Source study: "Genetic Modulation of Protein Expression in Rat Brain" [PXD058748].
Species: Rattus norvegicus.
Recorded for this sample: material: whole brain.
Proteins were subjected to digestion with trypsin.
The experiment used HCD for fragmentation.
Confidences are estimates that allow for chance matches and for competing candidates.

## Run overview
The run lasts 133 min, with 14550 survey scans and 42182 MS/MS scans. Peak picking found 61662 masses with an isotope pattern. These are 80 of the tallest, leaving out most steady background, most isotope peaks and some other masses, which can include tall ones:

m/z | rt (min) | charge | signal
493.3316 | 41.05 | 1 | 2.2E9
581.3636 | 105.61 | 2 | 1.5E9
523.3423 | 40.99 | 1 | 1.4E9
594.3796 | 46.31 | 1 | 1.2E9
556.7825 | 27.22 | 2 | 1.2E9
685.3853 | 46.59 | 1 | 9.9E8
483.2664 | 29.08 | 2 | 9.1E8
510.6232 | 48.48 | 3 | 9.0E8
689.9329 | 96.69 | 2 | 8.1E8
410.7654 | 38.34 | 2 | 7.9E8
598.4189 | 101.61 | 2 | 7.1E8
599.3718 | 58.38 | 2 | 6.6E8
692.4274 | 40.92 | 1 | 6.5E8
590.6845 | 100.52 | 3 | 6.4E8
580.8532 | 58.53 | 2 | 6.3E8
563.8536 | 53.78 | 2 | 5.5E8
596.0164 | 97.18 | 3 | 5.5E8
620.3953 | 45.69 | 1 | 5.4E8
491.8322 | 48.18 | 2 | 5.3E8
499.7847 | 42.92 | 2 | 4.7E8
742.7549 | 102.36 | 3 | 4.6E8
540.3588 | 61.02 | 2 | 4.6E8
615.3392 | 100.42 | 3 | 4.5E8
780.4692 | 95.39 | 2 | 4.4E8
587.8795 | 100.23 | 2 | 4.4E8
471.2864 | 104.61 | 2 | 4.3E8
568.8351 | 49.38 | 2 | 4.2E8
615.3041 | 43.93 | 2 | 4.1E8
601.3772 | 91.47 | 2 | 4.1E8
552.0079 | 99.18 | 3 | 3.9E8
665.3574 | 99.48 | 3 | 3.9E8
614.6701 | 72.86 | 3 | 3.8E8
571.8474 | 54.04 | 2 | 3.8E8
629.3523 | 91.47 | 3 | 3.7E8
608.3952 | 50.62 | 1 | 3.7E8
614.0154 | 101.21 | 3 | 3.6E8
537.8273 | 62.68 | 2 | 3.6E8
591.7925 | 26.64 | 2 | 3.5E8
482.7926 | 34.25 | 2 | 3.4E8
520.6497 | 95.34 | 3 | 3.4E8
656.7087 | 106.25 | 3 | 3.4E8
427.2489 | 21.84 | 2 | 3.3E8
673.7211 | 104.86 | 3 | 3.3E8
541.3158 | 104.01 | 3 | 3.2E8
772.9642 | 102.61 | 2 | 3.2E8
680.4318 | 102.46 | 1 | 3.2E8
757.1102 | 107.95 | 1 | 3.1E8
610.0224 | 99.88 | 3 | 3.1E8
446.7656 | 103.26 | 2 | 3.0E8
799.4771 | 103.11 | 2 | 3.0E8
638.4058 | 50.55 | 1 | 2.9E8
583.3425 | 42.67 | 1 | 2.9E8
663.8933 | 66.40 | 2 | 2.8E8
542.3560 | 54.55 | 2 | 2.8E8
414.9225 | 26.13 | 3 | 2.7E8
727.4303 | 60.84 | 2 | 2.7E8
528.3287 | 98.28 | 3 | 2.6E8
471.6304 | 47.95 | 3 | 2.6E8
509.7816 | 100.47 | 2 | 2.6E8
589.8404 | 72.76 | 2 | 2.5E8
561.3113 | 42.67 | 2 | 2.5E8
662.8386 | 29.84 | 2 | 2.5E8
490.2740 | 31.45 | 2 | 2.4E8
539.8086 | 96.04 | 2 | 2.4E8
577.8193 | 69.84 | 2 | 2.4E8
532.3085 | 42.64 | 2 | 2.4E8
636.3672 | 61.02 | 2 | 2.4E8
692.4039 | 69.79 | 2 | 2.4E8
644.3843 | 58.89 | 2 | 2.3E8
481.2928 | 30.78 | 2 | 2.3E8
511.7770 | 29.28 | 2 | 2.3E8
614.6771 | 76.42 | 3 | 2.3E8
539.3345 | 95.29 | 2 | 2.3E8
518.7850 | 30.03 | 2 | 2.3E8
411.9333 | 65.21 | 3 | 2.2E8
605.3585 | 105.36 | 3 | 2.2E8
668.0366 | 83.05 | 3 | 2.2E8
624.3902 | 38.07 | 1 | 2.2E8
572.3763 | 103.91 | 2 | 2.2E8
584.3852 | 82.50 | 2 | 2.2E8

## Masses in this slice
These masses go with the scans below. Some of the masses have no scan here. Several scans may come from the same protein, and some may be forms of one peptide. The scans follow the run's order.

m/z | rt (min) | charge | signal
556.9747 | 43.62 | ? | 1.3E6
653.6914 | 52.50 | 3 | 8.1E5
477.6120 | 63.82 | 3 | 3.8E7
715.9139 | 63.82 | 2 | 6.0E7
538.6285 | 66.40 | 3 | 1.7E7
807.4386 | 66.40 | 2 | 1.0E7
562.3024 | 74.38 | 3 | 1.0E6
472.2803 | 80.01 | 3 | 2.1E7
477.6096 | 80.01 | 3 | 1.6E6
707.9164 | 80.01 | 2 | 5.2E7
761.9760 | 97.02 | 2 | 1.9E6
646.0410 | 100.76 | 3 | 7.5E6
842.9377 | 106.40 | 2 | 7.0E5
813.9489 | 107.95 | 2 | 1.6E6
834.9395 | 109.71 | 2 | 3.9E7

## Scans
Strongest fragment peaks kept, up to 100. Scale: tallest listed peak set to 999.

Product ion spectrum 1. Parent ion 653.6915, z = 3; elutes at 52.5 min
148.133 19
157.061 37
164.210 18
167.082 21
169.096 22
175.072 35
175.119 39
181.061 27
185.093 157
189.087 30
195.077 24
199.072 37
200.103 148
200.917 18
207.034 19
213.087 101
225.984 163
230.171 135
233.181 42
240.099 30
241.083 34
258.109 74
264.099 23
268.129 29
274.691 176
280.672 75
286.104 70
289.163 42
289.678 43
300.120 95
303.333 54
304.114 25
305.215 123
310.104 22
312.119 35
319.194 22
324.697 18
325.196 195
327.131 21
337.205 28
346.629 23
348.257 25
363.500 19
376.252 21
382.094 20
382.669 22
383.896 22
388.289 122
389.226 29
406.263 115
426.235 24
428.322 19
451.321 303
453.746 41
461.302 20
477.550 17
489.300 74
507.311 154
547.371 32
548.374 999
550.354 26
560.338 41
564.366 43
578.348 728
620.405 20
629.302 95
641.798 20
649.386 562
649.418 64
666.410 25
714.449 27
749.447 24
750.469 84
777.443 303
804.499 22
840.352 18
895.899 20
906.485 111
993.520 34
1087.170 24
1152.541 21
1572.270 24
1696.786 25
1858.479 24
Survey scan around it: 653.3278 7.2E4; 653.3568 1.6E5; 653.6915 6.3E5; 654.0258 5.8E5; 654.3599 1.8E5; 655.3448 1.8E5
Plausible peptides:
#1 (tmtpro)-TTAAQESSETTPK(tmtpro)	0.99
From: Gamma-aminobutyric acid receptor subunit alpha-4 (Gabra4, P28471)
Identified fragments: internal-SS-H2O at 157.061 | internal-SS at 175.072 | internal-AQ at 200.103 | internal-QE-H2O at 240.099 | internal-QE at 258.109 | y2++ at 274.691 | internal-ESS-H2O at 286.104 | internal-ESS at 304.114 | cleaved tag at 305.215 | b1 at 406.263 | y1 at 451.321 | b2-H2O at 489.300 | b2 at 507.311 | y2 at 548.374 | a3 at 550.354 | b3-H2O at 560.338 | b3 at 578.348 | b4 at 649.386 | y3 at 649.418 | a5 at 749.447 | y4 at 750.469 | b5 at 777.443 | b6 at 906.485 | b7 at 993.520

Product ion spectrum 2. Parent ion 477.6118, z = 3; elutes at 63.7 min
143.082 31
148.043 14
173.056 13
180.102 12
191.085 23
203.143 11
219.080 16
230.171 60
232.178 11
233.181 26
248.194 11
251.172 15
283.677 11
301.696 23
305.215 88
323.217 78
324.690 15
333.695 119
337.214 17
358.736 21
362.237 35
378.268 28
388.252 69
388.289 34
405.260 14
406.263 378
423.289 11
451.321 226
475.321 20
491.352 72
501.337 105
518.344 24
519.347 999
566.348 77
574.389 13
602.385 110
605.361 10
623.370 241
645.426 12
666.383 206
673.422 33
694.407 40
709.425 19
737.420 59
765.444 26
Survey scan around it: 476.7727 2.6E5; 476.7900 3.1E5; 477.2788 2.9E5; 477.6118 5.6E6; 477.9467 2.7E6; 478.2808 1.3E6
Plausible peptides:
#1 (tmtpro)-TLM(ox)AAGDK(tmtpro)	0.99
From: Parvalbumin alpha (Pvalb, P02625)
Identified fragments: internal-AA at 143.082 | internal-GD at 173.056 | internal-M(ox)A-CO at 191.085 | internal-M(ox)A at 219.080 | y2++ at 283.677 | cleaved tag at 305.215 | a1 at 378.268 | b1 at 406.263 | y1 at 451.321 | a2 at 491.352 | b2-H2O at 501.337 | b2 at 519.347 | y2 at 566.348 | b3-CH4SO at 602.385 | y3-H2O at 605.361 | y3 at 623.370 | b3 at 666.383 | b4-CH4SO at 673.422 | y4 at 694.407 | a4 at 709.425 | b4 at 737.420 | y5 at 765.444

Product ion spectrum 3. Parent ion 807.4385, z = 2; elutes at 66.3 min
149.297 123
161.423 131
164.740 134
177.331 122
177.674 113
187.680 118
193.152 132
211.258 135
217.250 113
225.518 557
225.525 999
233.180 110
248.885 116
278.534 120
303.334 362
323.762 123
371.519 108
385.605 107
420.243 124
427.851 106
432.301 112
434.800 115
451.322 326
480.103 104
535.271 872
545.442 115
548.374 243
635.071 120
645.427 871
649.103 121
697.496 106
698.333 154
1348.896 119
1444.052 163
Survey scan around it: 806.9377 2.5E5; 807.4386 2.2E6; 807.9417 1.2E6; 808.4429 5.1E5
Plausible peptides:
#1 (tmtpro)-DDYPSSPPK(tmtpro)	0.99
From: SUMO-conjugating enzyme UBC9 (Ube2i, P63281)
Identified fragments: b1 at 420.243 | y1 at 451.322 | b2 at 535.271 | y2 at 548.374 | y3 at 645.427 | b3 at 698.333

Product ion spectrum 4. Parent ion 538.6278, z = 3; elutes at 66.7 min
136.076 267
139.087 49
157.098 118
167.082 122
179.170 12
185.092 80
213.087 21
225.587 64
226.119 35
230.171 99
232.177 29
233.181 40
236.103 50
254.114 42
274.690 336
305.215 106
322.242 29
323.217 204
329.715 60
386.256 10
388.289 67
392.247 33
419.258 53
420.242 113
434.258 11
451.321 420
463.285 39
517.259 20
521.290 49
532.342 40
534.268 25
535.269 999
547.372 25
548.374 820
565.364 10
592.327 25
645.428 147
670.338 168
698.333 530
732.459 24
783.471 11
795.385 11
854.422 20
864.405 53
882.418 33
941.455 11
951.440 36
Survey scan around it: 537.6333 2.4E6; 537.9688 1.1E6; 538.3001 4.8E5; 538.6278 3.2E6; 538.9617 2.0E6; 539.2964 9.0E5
The same neutral mass as scan 3, in a different charge state and at about the same time. The peaks in common include that scan's b1, b2, b3, y1, y2 and y3.
Plausible peptides:
#1 (tmtpro)-DDYPSSPPK(tmtpro)	0.99
From: SUMO-conjugating enzyme UBC9 (Ube2i, P63281)
Identified fragments: immonium Y at 136.076 | internal-PS-CO at 157.098 | internal-PS-H2O at 167.082 | internal-PS at 185.092 | y2++ at 274.690 | cleaved tag at 305.215 | y3++ at 323.217 | a1 at 392.247 | b1 at 420.242 | y1 at 451.321 | b2-H2O at 517.259 | b2 at 535.269 | y2 at 548.374 | y3 at 645.428 | a3 at 670.338 | b3 at 698.333 | y4 at 732.459 | b4 at 795.385 | a5 at 854.422 | b5-H2O at 864.405 | b5 at 882.418 | b6-H2O at 951.440

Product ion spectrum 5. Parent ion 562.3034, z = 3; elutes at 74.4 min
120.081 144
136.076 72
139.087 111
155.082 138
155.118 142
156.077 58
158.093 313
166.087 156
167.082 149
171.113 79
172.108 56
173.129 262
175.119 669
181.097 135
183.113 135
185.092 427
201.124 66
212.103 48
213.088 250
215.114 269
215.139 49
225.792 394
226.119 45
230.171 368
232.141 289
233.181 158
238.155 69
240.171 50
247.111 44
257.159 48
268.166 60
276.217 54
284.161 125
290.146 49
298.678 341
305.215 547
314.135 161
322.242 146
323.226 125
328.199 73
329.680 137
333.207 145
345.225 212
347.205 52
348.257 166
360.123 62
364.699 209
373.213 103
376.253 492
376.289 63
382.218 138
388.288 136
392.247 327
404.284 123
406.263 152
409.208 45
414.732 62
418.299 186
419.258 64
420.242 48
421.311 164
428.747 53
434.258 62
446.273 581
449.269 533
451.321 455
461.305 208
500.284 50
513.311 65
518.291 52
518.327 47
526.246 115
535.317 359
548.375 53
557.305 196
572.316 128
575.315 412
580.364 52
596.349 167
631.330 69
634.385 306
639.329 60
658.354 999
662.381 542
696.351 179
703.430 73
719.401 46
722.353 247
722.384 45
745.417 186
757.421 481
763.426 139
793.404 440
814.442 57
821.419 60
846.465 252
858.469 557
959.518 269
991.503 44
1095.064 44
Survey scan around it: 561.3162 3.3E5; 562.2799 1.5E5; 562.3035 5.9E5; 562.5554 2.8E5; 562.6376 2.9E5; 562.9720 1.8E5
Plausible peptides:
#1 (tmtpro)-SGNVTTVM(ox)ETIGR	0.99
From: Complex I assembly factor ACAD9, mitochondrial (Acad9, B1WC61)
Identified fragments: y1-NH3 at 158.093 | y1 at 175.119 | y2-NH3 at 215.114 | y2 at 232.141 | cleaved tag at 305.215 | y3-NH3 at 328.199 | y3 at 345.225 | b1 at 392.247 | y4 at 446.273 | b2 at 449.269 | a3 at 535.317 | y5-H2O at 557.305 | y5 at 575.315 | a4 at 634.385 | y6-CH4SO at 658.354 | b4 at 662.381 | y6 at 722.353 | b5-H2O at 745.417 | y7-CH4SO at 757.421 | b5 at 763.426 | y7 at 821.419 | b6-H2O at 846.465 | y8-CH4SO at 858.469 | y9-CH4SO at 959.518

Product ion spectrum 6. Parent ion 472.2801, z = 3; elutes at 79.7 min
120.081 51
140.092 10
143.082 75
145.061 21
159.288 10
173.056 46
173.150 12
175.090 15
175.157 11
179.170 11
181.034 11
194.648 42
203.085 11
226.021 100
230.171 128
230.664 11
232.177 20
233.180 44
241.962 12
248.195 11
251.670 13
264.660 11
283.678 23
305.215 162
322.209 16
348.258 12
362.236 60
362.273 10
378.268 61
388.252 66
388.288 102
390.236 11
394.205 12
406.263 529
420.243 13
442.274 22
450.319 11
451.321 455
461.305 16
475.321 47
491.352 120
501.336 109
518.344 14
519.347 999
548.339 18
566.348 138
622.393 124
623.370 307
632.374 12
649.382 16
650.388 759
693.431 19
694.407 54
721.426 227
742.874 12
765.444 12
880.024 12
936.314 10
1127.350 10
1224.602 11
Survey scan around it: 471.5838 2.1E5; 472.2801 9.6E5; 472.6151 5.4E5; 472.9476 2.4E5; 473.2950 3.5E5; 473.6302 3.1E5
Compared with scan 2, this peptide measures about 16.00 Da lighter. The peaks in common include scan 2's b1, b2, y1, y2, y2++, y3, y4 and y5. Moved by the same mass: that scan's b3 to 650.388, b4 to 721.426.
Plausible peptides:
#1 (tmtpro)-TLMAAGDK(tmtpro)	0.99
From: Parvalbumin alpha (Pvalb, P02625)
Identified fragments: internal-AA at 143.082 | internal-GD-CO at 145.061 | internal-GD at 173.056 | internal-MA-CO at 175.090 | internal-MA at 203.085 | y2++ at 283.678 | cleaved tag at 305.215 | a1 at 378.268 | b1 at 406.263 | y1 at 451.321 | a2 at 491.352 | b2-H2O at 501.336 | b2 at 519.347 | y2-H2O at 548.339 | y2 at 566.348 | a3 at 622.393 | y3 at 623.370 | b3-H2O at 632.374 | b3 at 650.388 | a4 at 693.431 | y4 at 694.407 | b4 at 721.426 | y5 at 765.444

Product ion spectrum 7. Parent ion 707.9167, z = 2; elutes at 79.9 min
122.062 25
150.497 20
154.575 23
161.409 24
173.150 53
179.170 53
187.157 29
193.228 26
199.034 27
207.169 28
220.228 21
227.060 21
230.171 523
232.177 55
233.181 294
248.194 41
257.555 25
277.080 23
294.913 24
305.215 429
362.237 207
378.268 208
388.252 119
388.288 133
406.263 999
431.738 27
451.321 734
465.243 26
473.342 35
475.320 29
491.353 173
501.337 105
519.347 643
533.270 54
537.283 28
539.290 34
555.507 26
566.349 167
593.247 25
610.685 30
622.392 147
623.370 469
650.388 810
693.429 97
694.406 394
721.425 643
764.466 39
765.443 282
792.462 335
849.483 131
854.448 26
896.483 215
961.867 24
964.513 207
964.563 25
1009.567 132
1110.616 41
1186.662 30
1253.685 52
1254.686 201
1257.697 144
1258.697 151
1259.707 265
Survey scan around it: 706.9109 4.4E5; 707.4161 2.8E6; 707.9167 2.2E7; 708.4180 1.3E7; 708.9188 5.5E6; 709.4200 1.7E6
The same neutral mass as scan 6, at another charge and at about the same time. Recurring here: that scan's b2, b3, b4, y1, y2, y3, y4 and y5.
Plausible peptides:
#1 (tmtpro)-TLMAAGDK(tmtpro)	0.99
From: Parvalbumin alpha (Pvalb, P02625)
Identified fragments: cleaved tag at 305.215 | a1 at 378.268 | b1 at 406.263 | y1 at 451.321 | a2 at 491.353 | b2-H2O at 501.337 | b2 at 519.347 | y2 at 566.349 | a3 at 622.392 | y3 at 623.370 | b3 at 650.388 | a4 at 693.429 | y4 at 694.406 | b4 at 721.425 | a5 at 764.466 | y5 at 765.443 | b5 at 792.462 | b6 at 849.483 | y6 at 896.483 | b7 at 964.513 | y7 at 1009.567

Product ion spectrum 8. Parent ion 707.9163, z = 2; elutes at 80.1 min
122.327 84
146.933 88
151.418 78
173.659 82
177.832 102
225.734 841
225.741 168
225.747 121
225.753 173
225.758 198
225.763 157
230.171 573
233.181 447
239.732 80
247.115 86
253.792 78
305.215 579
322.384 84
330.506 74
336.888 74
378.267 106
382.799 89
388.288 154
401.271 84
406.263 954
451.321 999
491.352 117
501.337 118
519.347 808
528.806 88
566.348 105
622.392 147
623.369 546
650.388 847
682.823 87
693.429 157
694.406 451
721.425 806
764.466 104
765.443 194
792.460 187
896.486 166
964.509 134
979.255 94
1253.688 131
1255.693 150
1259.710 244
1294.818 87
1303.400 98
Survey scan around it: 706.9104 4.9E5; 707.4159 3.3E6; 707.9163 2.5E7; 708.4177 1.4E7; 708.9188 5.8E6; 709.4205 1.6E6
Same neutral mass as scan 6, at another charge and at about the same time. Recurring here: that scan's b2, b3, b4, y1, y2, y3, y4 and y5.
Plausible peptides:
#1 (tmtpro)-TLMAAGDK(tmtpro)	0.99
From: Parvalbumin alpha (Pvalb, P02625)
Identified fragments: cleaved tag at 305.215 | a1 at 378.267 | b1 at 406.263 | y1 at 451.321 | a2 at 491.352 | b2-H2O at 501.337 | b2 at 519.347 | y2 at 566.348 | a3 at 622.392 | y3 at 623.369 | b3 at 650.388 | a4 at 693.429 | y4 at 694.406 | b4 at 721.425 | a5 at 764.466 | y5 at 765.443 | b5 at 792.460 | y6 at 896.486 | b7 at 964.509

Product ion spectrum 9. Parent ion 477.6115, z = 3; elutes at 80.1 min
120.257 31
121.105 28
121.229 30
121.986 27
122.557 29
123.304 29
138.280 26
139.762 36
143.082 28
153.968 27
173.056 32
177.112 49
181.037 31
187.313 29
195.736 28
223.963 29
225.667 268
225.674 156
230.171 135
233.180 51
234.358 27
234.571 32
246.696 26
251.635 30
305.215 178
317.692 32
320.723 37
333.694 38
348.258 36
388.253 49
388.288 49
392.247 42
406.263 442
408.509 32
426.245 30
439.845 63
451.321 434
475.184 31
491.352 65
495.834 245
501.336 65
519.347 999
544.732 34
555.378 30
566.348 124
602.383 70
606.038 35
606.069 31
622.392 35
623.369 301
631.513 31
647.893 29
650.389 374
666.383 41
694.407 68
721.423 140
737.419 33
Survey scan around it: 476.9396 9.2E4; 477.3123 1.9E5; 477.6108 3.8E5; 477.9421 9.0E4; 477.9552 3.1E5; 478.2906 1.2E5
Same precursor as scan 2, but 16 min later. The peaks in common include scan 2's b1, b2, b3, b4, y1, y2, y3 and y4.
Plausible peptides:
#1 (tmtpro)-TLM(ox)AAGDK(tmtpro)	0.99
From: Parvalbumin alpha (Pvalb, P02625)
Identified fragments: internal-AA at 143.082 | internal-GD at 173.056 | cleaved tag at 305.215 | b1 at 406.263 | y1 at 451.321 | a2 at 491.352 | b2-H2O at 501.336 | b2 at 519.347 | y2 at 566.348 | b3-CH4SO at 602.383 | y3 at 623.369 | b3 at 666.383 | y4 at 694.407 | b4 at 737.419

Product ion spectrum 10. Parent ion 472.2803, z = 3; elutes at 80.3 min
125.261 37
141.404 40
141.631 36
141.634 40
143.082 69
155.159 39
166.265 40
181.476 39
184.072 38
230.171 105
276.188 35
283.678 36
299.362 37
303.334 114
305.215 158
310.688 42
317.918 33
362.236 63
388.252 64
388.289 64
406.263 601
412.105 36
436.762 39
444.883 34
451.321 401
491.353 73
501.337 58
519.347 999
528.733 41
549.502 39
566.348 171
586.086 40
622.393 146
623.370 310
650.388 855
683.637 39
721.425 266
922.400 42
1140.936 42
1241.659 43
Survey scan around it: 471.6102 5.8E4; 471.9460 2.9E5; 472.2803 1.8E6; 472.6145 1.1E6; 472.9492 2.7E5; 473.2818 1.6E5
The same neutral mass as scan 7, at another charge and at about the same time. Recurring here: scan 7's b1, b2, b3, b4, y1, y2 and y3.
Plausible peptides:
#1 (tmtpro)-TLMAAGDK(tmtpro)	0.99
From: Parvalbumin alpha (Pvalb, P02625)
Identified fragments: internal-AA at 143.082 | y2++ at 283.678 | cleaved tag at 305.215 | b1 at 406.263 | y1 at 451.321 | a2 at 491.353 | b2-H2O at 501.337 | b2 at 519.347 | y2 at 566.348 | a3 at 622.393 | y3 at 623.370 | b3 at 650.388 | b4 at 721.425

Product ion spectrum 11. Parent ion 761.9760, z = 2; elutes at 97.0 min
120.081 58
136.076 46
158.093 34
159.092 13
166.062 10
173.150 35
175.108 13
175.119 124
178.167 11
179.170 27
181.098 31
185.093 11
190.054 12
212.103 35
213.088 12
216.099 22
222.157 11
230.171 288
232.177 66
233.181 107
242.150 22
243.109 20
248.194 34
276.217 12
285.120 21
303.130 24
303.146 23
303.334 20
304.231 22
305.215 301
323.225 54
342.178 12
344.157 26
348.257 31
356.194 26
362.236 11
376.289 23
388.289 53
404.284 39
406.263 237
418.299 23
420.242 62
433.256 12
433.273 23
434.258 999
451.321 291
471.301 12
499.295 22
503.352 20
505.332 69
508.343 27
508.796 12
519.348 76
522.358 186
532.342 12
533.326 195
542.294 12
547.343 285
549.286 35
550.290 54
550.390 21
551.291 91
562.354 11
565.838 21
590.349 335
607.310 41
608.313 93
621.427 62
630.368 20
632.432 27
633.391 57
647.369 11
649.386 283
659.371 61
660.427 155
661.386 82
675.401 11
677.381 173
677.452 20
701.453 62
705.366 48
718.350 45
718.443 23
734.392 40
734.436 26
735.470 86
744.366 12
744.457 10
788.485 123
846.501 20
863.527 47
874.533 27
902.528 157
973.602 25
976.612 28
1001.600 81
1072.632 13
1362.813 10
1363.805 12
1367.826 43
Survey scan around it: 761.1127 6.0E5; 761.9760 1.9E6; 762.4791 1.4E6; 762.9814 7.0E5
Plausible peptides:
#1 (tmtpro)-EILQNVAK(tmtpro)	0.99
From: RPTOR independent companion of MTOR, complex 2 (Rictor, A0A8I5ZNG4)
Identified fragments: internal-LQ at 242.150 | internal-QN at 243.109 | cleaved tag at 305.215 | internal-QNV at 342.178 | internal-LQN at 356.194 | a1 at 406.263 | b1 at 434.258 | y1 at 451.321 | y2-NH3 at 505.332 | a2 at 519.348 | y2 at 522.358 | b2 at 547.343 | y3 at 621.427 | a3 at 632.432 | b3 at 660.427 | y4-NH3 at 718.443 | y4 at 735.470 | b4 at 788.485 | y5-NH3 at 846.501 | y5 at 863.527 | a5 at 874.533 | b5 at 902.528 | a6 at 973.602 | y6 at 976.612 | b6 at 1001.600 | b7 at 1072.632

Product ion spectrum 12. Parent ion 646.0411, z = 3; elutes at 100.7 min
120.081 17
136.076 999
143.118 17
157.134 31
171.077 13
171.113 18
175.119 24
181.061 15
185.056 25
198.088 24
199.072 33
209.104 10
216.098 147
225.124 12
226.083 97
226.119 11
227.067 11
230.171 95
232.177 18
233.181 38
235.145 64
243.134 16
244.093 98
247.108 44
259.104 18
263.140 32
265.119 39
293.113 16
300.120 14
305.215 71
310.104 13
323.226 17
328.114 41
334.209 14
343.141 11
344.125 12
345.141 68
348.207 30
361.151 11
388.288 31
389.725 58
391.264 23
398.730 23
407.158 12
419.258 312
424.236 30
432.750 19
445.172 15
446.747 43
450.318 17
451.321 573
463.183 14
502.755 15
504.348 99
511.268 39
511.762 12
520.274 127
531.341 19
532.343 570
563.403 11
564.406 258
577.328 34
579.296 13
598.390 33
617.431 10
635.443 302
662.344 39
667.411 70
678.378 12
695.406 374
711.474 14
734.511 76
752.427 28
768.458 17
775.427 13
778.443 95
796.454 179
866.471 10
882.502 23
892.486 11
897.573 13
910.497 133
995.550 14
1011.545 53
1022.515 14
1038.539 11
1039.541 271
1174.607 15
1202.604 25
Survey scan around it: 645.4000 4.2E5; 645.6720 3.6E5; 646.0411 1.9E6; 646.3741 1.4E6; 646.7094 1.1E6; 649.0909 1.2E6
Plausible peptides:
#1 (tmtpro)-NLYTNEYVAIK(tmtpro)	0.99
From: Casein kinase I isoform gamma-1 (Csnk1g1, Q62761) (or a close relative)
Identified fragments: immonium Y at 136.076 | internal-VA-CO at 143.118 | internal-VA at 171.113 | internal-TN-H2O at 198.088 | internal-TN at 216.098 | internal-NE-H2O at 226.083 | internal-YV-CO at 235.145 | internal-NE at 244.093 | internal-YT-H2O at 247.108 | internal-YV at 263.140 | internal-YT at 265.119 | internal-EY at 293.113 | cleaved tag at 305.215 | internal-TNE at 345.141 | a1 at 391.264 | internal-NEY at 407.158 | b1 at 419.258 | y1 at 451.321 | a2 at 504.348 | b2 at 532.343 | y2 at 564.406 | y3-H2O at 617.431 | y3 at 635.443 | a3 at 667.411 | b3-NH3 at 678.378 | b3 at 695.406 | y4 at 734.511 | a4 at 768.458 | b4-H2O at 778.443 | b4 at 796.454 | a5 at 882.502 | b5-H2O at 892.486 | y5 at 897.573 | b5 at 910.497 | a6 at 1011.545 | b6-NH3 at 1022.515 | b6 at 1039.541 | a7 at 1174.607 | b7 at 1202.604

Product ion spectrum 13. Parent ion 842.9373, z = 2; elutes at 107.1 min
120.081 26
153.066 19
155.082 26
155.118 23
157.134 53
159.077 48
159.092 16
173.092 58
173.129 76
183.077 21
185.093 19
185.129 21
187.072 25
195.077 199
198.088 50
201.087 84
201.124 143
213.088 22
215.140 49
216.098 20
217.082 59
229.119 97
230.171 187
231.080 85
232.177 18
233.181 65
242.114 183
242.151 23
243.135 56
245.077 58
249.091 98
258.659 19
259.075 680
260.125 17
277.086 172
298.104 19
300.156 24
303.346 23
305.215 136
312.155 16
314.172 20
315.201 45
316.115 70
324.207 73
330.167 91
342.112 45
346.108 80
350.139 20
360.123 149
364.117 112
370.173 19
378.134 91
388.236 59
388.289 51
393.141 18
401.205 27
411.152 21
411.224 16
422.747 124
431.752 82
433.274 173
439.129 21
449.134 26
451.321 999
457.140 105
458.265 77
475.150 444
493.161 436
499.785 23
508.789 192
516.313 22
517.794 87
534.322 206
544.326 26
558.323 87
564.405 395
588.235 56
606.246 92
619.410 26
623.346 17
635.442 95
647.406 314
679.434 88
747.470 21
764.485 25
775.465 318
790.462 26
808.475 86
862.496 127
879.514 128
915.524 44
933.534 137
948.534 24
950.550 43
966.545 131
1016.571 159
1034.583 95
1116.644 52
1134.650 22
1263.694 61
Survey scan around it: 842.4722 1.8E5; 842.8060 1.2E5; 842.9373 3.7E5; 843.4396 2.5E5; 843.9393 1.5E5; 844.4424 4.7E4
Plausible peptides:
#1 (ac)-SM(ox)TDLLSAEDIK(tmtpro)	0.99
From: Parvalbumin alpha (Pvalb, P02625)
Identified fragments: internal-SA at 159.077 | internal-AE-CO at 173.092 | internal-LS-CO at 173.129 | internal-AE-H2O at 183.077 | internal-AE at 201.087 | internal-LS at 201.124 | b2-CH4SO at 213.088 | internal-TD at 217.082 | internal-DL at 229.119 | internal-ED at 245.077 | a2 at 249.091 | b2-H2O at 259.075 | b2 at 277.086 | internal-AED-H2O at 298.104 | cleaved tag at 305.215 | internal-TDL-H2O at 312.155 | internal-AED at 316.115 | internal-TDL at 330.167 | internal-M(ox)TD-H2O at 346.108 | a3 at 350.139 | b3-H2O at 360.123 | internal-M(ox)TD at 364.117 | b3 at 378.134 | internal-LSAE at 401.205 | y1 at 451.321 | b4-H2O at 475.150 | b4 at 493.161 | y2 at 564.405 | b5-H2O at 588.235 | b5 at 606.246 | y3 at 679.434 | y4-H2O at 790.462 | y4 at 808.475 | y5 at 879.514 | y6-H2O at 948.534 | y6 at 966.545
Probable second peptide in the scan: (tmtpro)-QTLQSATVEAIEADEAIK(tmtpro)/3 at m/z 842.47, with b2 at 534.322 | y3 at 635.442 | b3 at 647.406 | y4 at 764.485 | b4 at 775.465 | b5 at 862.496 | b6 at 933.534 | y6 at 950.550 | b7 at 1034.583

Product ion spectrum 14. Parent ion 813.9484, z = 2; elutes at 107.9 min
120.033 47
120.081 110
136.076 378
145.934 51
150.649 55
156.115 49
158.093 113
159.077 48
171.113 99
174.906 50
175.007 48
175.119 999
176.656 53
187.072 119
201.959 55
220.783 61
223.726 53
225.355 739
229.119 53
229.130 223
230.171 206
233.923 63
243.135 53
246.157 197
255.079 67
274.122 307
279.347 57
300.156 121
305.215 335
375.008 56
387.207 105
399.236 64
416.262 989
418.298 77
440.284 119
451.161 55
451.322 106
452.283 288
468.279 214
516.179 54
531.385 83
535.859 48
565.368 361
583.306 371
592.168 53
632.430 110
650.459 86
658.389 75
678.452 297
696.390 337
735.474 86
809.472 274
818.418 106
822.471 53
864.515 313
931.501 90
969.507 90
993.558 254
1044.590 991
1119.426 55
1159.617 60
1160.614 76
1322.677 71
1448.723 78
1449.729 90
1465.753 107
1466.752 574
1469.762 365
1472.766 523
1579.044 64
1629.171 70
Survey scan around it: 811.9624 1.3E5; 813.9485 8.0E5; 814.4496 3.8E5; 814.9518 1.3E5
Plausible peptides:
#1 (tmtpro)-YDLLC(cam)LEGLAR	0.99
From: Phenylalanine--tRNA ligase beta subunit (Farsb, Q68FT7)
Identified fragments: immonium Y at 136.076 | y1-NH3 at 158.093 | internal-EG-CO at 159.077 | internal-GL at 171.113 | y1 at 175.119 | internal-EG at 187.072 | internal-DL at 229.119 | y2-NH3 at 229.130 | internal-LE at 243.135 | y2 at 246.157 | internal-LC(cam) at 274.122 | internal-LEG at 300.156 | cleaved tag at 305.215 | internal-LLC(cam) at 387.207 | y4-NH3 at 399.236 | y4 at 416.262 | a1 at 440.284 | b1 at 468.279 | b2 at 583.306 | y6 at 658.389 | b3 at 696.390 | b4 at 809.472 | y7 at 818.418 | y8 at 931.501 | b5 at 969.507 | y9 at 1044.590 | y10 at 1159.617 | y10 13C at 1160.614

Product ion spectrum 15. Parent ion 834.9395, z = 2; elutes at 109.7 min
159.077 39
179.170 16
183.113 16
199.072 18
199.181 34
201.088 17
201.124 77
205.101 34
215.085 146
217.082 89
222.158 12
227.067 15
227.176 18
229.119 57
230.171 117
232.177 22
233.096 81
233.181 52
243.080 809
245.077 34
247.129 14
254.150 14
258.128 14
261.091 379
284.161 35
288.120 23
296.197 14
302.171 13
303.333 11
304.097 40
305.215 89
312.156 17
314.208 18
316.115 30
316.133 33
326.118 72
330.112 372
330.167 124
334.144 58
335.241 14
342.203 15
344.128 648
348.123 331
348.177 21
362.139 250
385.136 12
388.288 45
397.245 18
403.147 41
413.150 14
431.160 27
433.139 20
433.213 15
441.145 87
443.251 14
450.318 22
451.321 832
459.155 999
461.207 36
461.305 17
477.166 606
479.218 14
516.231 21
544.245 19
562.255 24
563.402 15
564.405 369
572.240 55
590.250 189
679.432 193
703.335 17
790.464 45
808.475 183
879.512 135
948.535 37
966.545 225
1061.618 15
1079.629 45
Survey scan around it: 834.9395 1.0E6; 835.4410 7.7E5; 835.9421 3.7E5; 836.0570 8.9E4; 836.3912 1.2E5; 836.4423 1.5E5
Against scan 13, this peptide measures about 16.00 Da lighter. Recurring here: that scan's y1, y2, y3, y4, y5 and y6. Moved by the same mass: that scan's b2 to 261.091, b3 to 362.139, b4 to 477.166, b5 to 590.250.
Plausible peptides:
#1 (ac)-SMTDLLSAEDIK(tmtpro)	0.99
From: Parvalbumin alpha (Pvalb, P02625)
Identified fragments: internal-SA at 159.077 | internal-LS-H2O at 183.113 | internal-TD-H2O at 199.072 | internal-LL-CO at 199.181 | internal-AE at 201.088 | internal-LS at 201.124 | internal-TD at 217.082 | internal-ED-H2O at 227.067 | internal-LL at 227.176 | internal-DL at 229.119 | a2 at 233.096 | b2-H2O at 243.080 | internal-ED at 245.077 | b2 at 261.091 | internal-SAE at 288.120 | internal-LLS-H2O at 296.197 | cleaved tag at 305.215 | internal-TDL-H2O at 312.156 | internal-LLS at 314.208 | internal-AED at 316.115 | internal-MTD-H2O at 330.112 | internal-TDL at 330.167 | a3 at 334.144 | internal-DLL at 342.203 | b3-H2O at 344.128 | internal-MTD at 348.123 | b3 at 362.139 | internal-SAED at 403.147 | internal-TDLL at 443.251 | y1 at 451.321 | b4-H2O at 459.155 | internal-MTDL at 461.207 | b4 at 477.166 | a5 at 562.255 | y2 at 564.405 | b5-H2O at 572.240 | b5 at 590.250 | y3 at 679.432 | b6 at 703.335 | y4-H2O at 790.464 | y4 at 808.475 | y5 at 879.512 | y6-H2O at 948.535 | y6 at 966.545 | y7-H2O at 1061.618 | y7 at 1079.629

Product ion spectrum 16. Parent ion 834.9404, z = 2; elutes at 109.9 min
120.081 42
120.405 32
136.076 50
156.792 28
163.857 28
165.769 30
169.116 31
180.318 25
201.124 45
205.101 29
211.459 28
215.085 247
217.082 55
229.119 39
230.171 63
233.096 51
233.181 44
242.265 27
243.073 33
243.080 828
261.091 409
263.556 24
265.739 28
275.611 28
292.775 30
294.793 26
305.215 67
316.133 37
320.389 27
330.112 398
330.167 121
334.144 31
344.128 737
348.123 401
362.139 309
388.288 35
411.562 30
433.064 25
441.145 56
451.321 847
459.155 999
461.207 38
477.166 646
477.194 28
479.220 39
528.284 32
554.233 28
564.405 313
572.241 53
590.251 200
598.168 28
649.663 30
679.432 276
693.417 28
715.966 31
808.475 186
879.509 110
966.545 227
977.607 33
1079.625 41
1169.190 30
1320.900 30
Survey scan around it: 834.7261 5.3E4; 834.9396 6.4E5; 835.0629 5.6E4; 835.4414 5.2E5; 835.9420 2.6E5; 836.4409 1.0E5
Same precursor as scan 15 and at about the same time. Recurring here: scan 15's b5, y1, y2, y3, y4, y5, y6 and y7.
Plausible peptides:
#1 (ac)-SMTDLLSAEDIK(tmtpro)	0.99
From: Parvalbumin alpha (Pvalb, P02625)
Identified fragments: internal-LS at 201.124 | internal-TD at 217.082 | internal-DL at 229.119 | a2 at 233.096 | b2-H2O at 243.080 | b2 at 261.091 | cleaved tag at 305.215 | internal-MTD-H2O at 330.112 | internal-TDL at 330.167 | a3 at 334.144 | b3-H2O at 344.128 | internal-MTD at 348.123 | b3 at 362.139 | y1 at 451.321 | b4-H2O at 459.155 | internal-MTDL at 461.207 | b4 at 477.166 | y2 at 564.405 | b5-H2O at 572.241 | b5 at 590.251 | y3 at 679.432 | y4 at 808.475 | y5 at 879.509 | y6 at 966.545 | y7 at 1079.625

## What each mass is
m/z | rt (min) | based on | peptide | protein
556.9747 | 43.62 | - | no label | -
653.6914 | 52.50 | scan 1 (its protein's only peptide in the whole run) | (tmtpro)-TTAAQESSETTPK(tmtpro) | Gabra4 (rests on one peptide)
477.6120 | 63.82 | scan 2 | (tmtpro)-TLM(ox)AAGDK(tmtpro) | Pvalb
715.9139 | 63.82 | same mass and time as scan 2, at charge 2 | (tmtpro)-TLM(ox)AAGDK(tmtpro) | Pvalb
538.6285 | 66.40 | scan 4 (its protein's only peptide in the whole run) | (tmtpro)-DDYPSSPPK(tmtpro) | Ube2i (rests on one peptide)
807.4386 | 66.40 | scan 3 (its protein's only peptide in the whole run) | (tmtpro)-DDYPSSPPK(tmtpro) | Ube2i (rests on one peptide)
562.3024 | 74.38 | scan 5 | (tmtpro)-SGNVTTVM(ox)ETIGR | Acad9
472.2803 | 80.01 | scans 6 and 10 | (tmtpro)-TLMAAGDK(tmtpro) | Pvalb
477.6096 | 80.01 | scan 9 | (tmtpro)-TLM(ox)AAGDK(tmtpro) | Pvalb
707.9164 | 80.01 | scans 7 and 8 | (tmtpro)-TLMAAGDK(tmtpro) | Pvalb
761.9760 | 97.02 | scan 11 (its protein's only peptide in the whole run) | (tmtpro)-EILQNVAK(tmtpro) | Rictor (rests on one peptide)
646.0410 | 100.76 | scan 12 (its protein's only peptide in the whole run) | (tmtpro)-NLYTNEYVAIK(tmtpro) | Csnk1g1 (or a close relative) (rests on one peptide)
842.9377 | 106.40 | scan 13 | (ac)-SM(ox)TDLLSAEDIK(tmtpro) | Pvalb
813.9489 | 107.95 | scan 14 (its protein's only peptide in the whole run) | (tmtpro)-YDLLC(cam)LEGLAR | Farsb (rests on one peptide)
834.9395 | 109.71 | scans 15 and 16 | (ac)-SMTDLLSAEDIK(tmtpro) | Pvalb

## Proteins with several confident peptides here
- Scans 2, 6, 7, 8, 9, 10, 13, 15 and 16: 2 peptides of Parvalbumin alpha (Pvalb, P02625). These scans cover residues 2-13 and 85-92 of its 110 residues.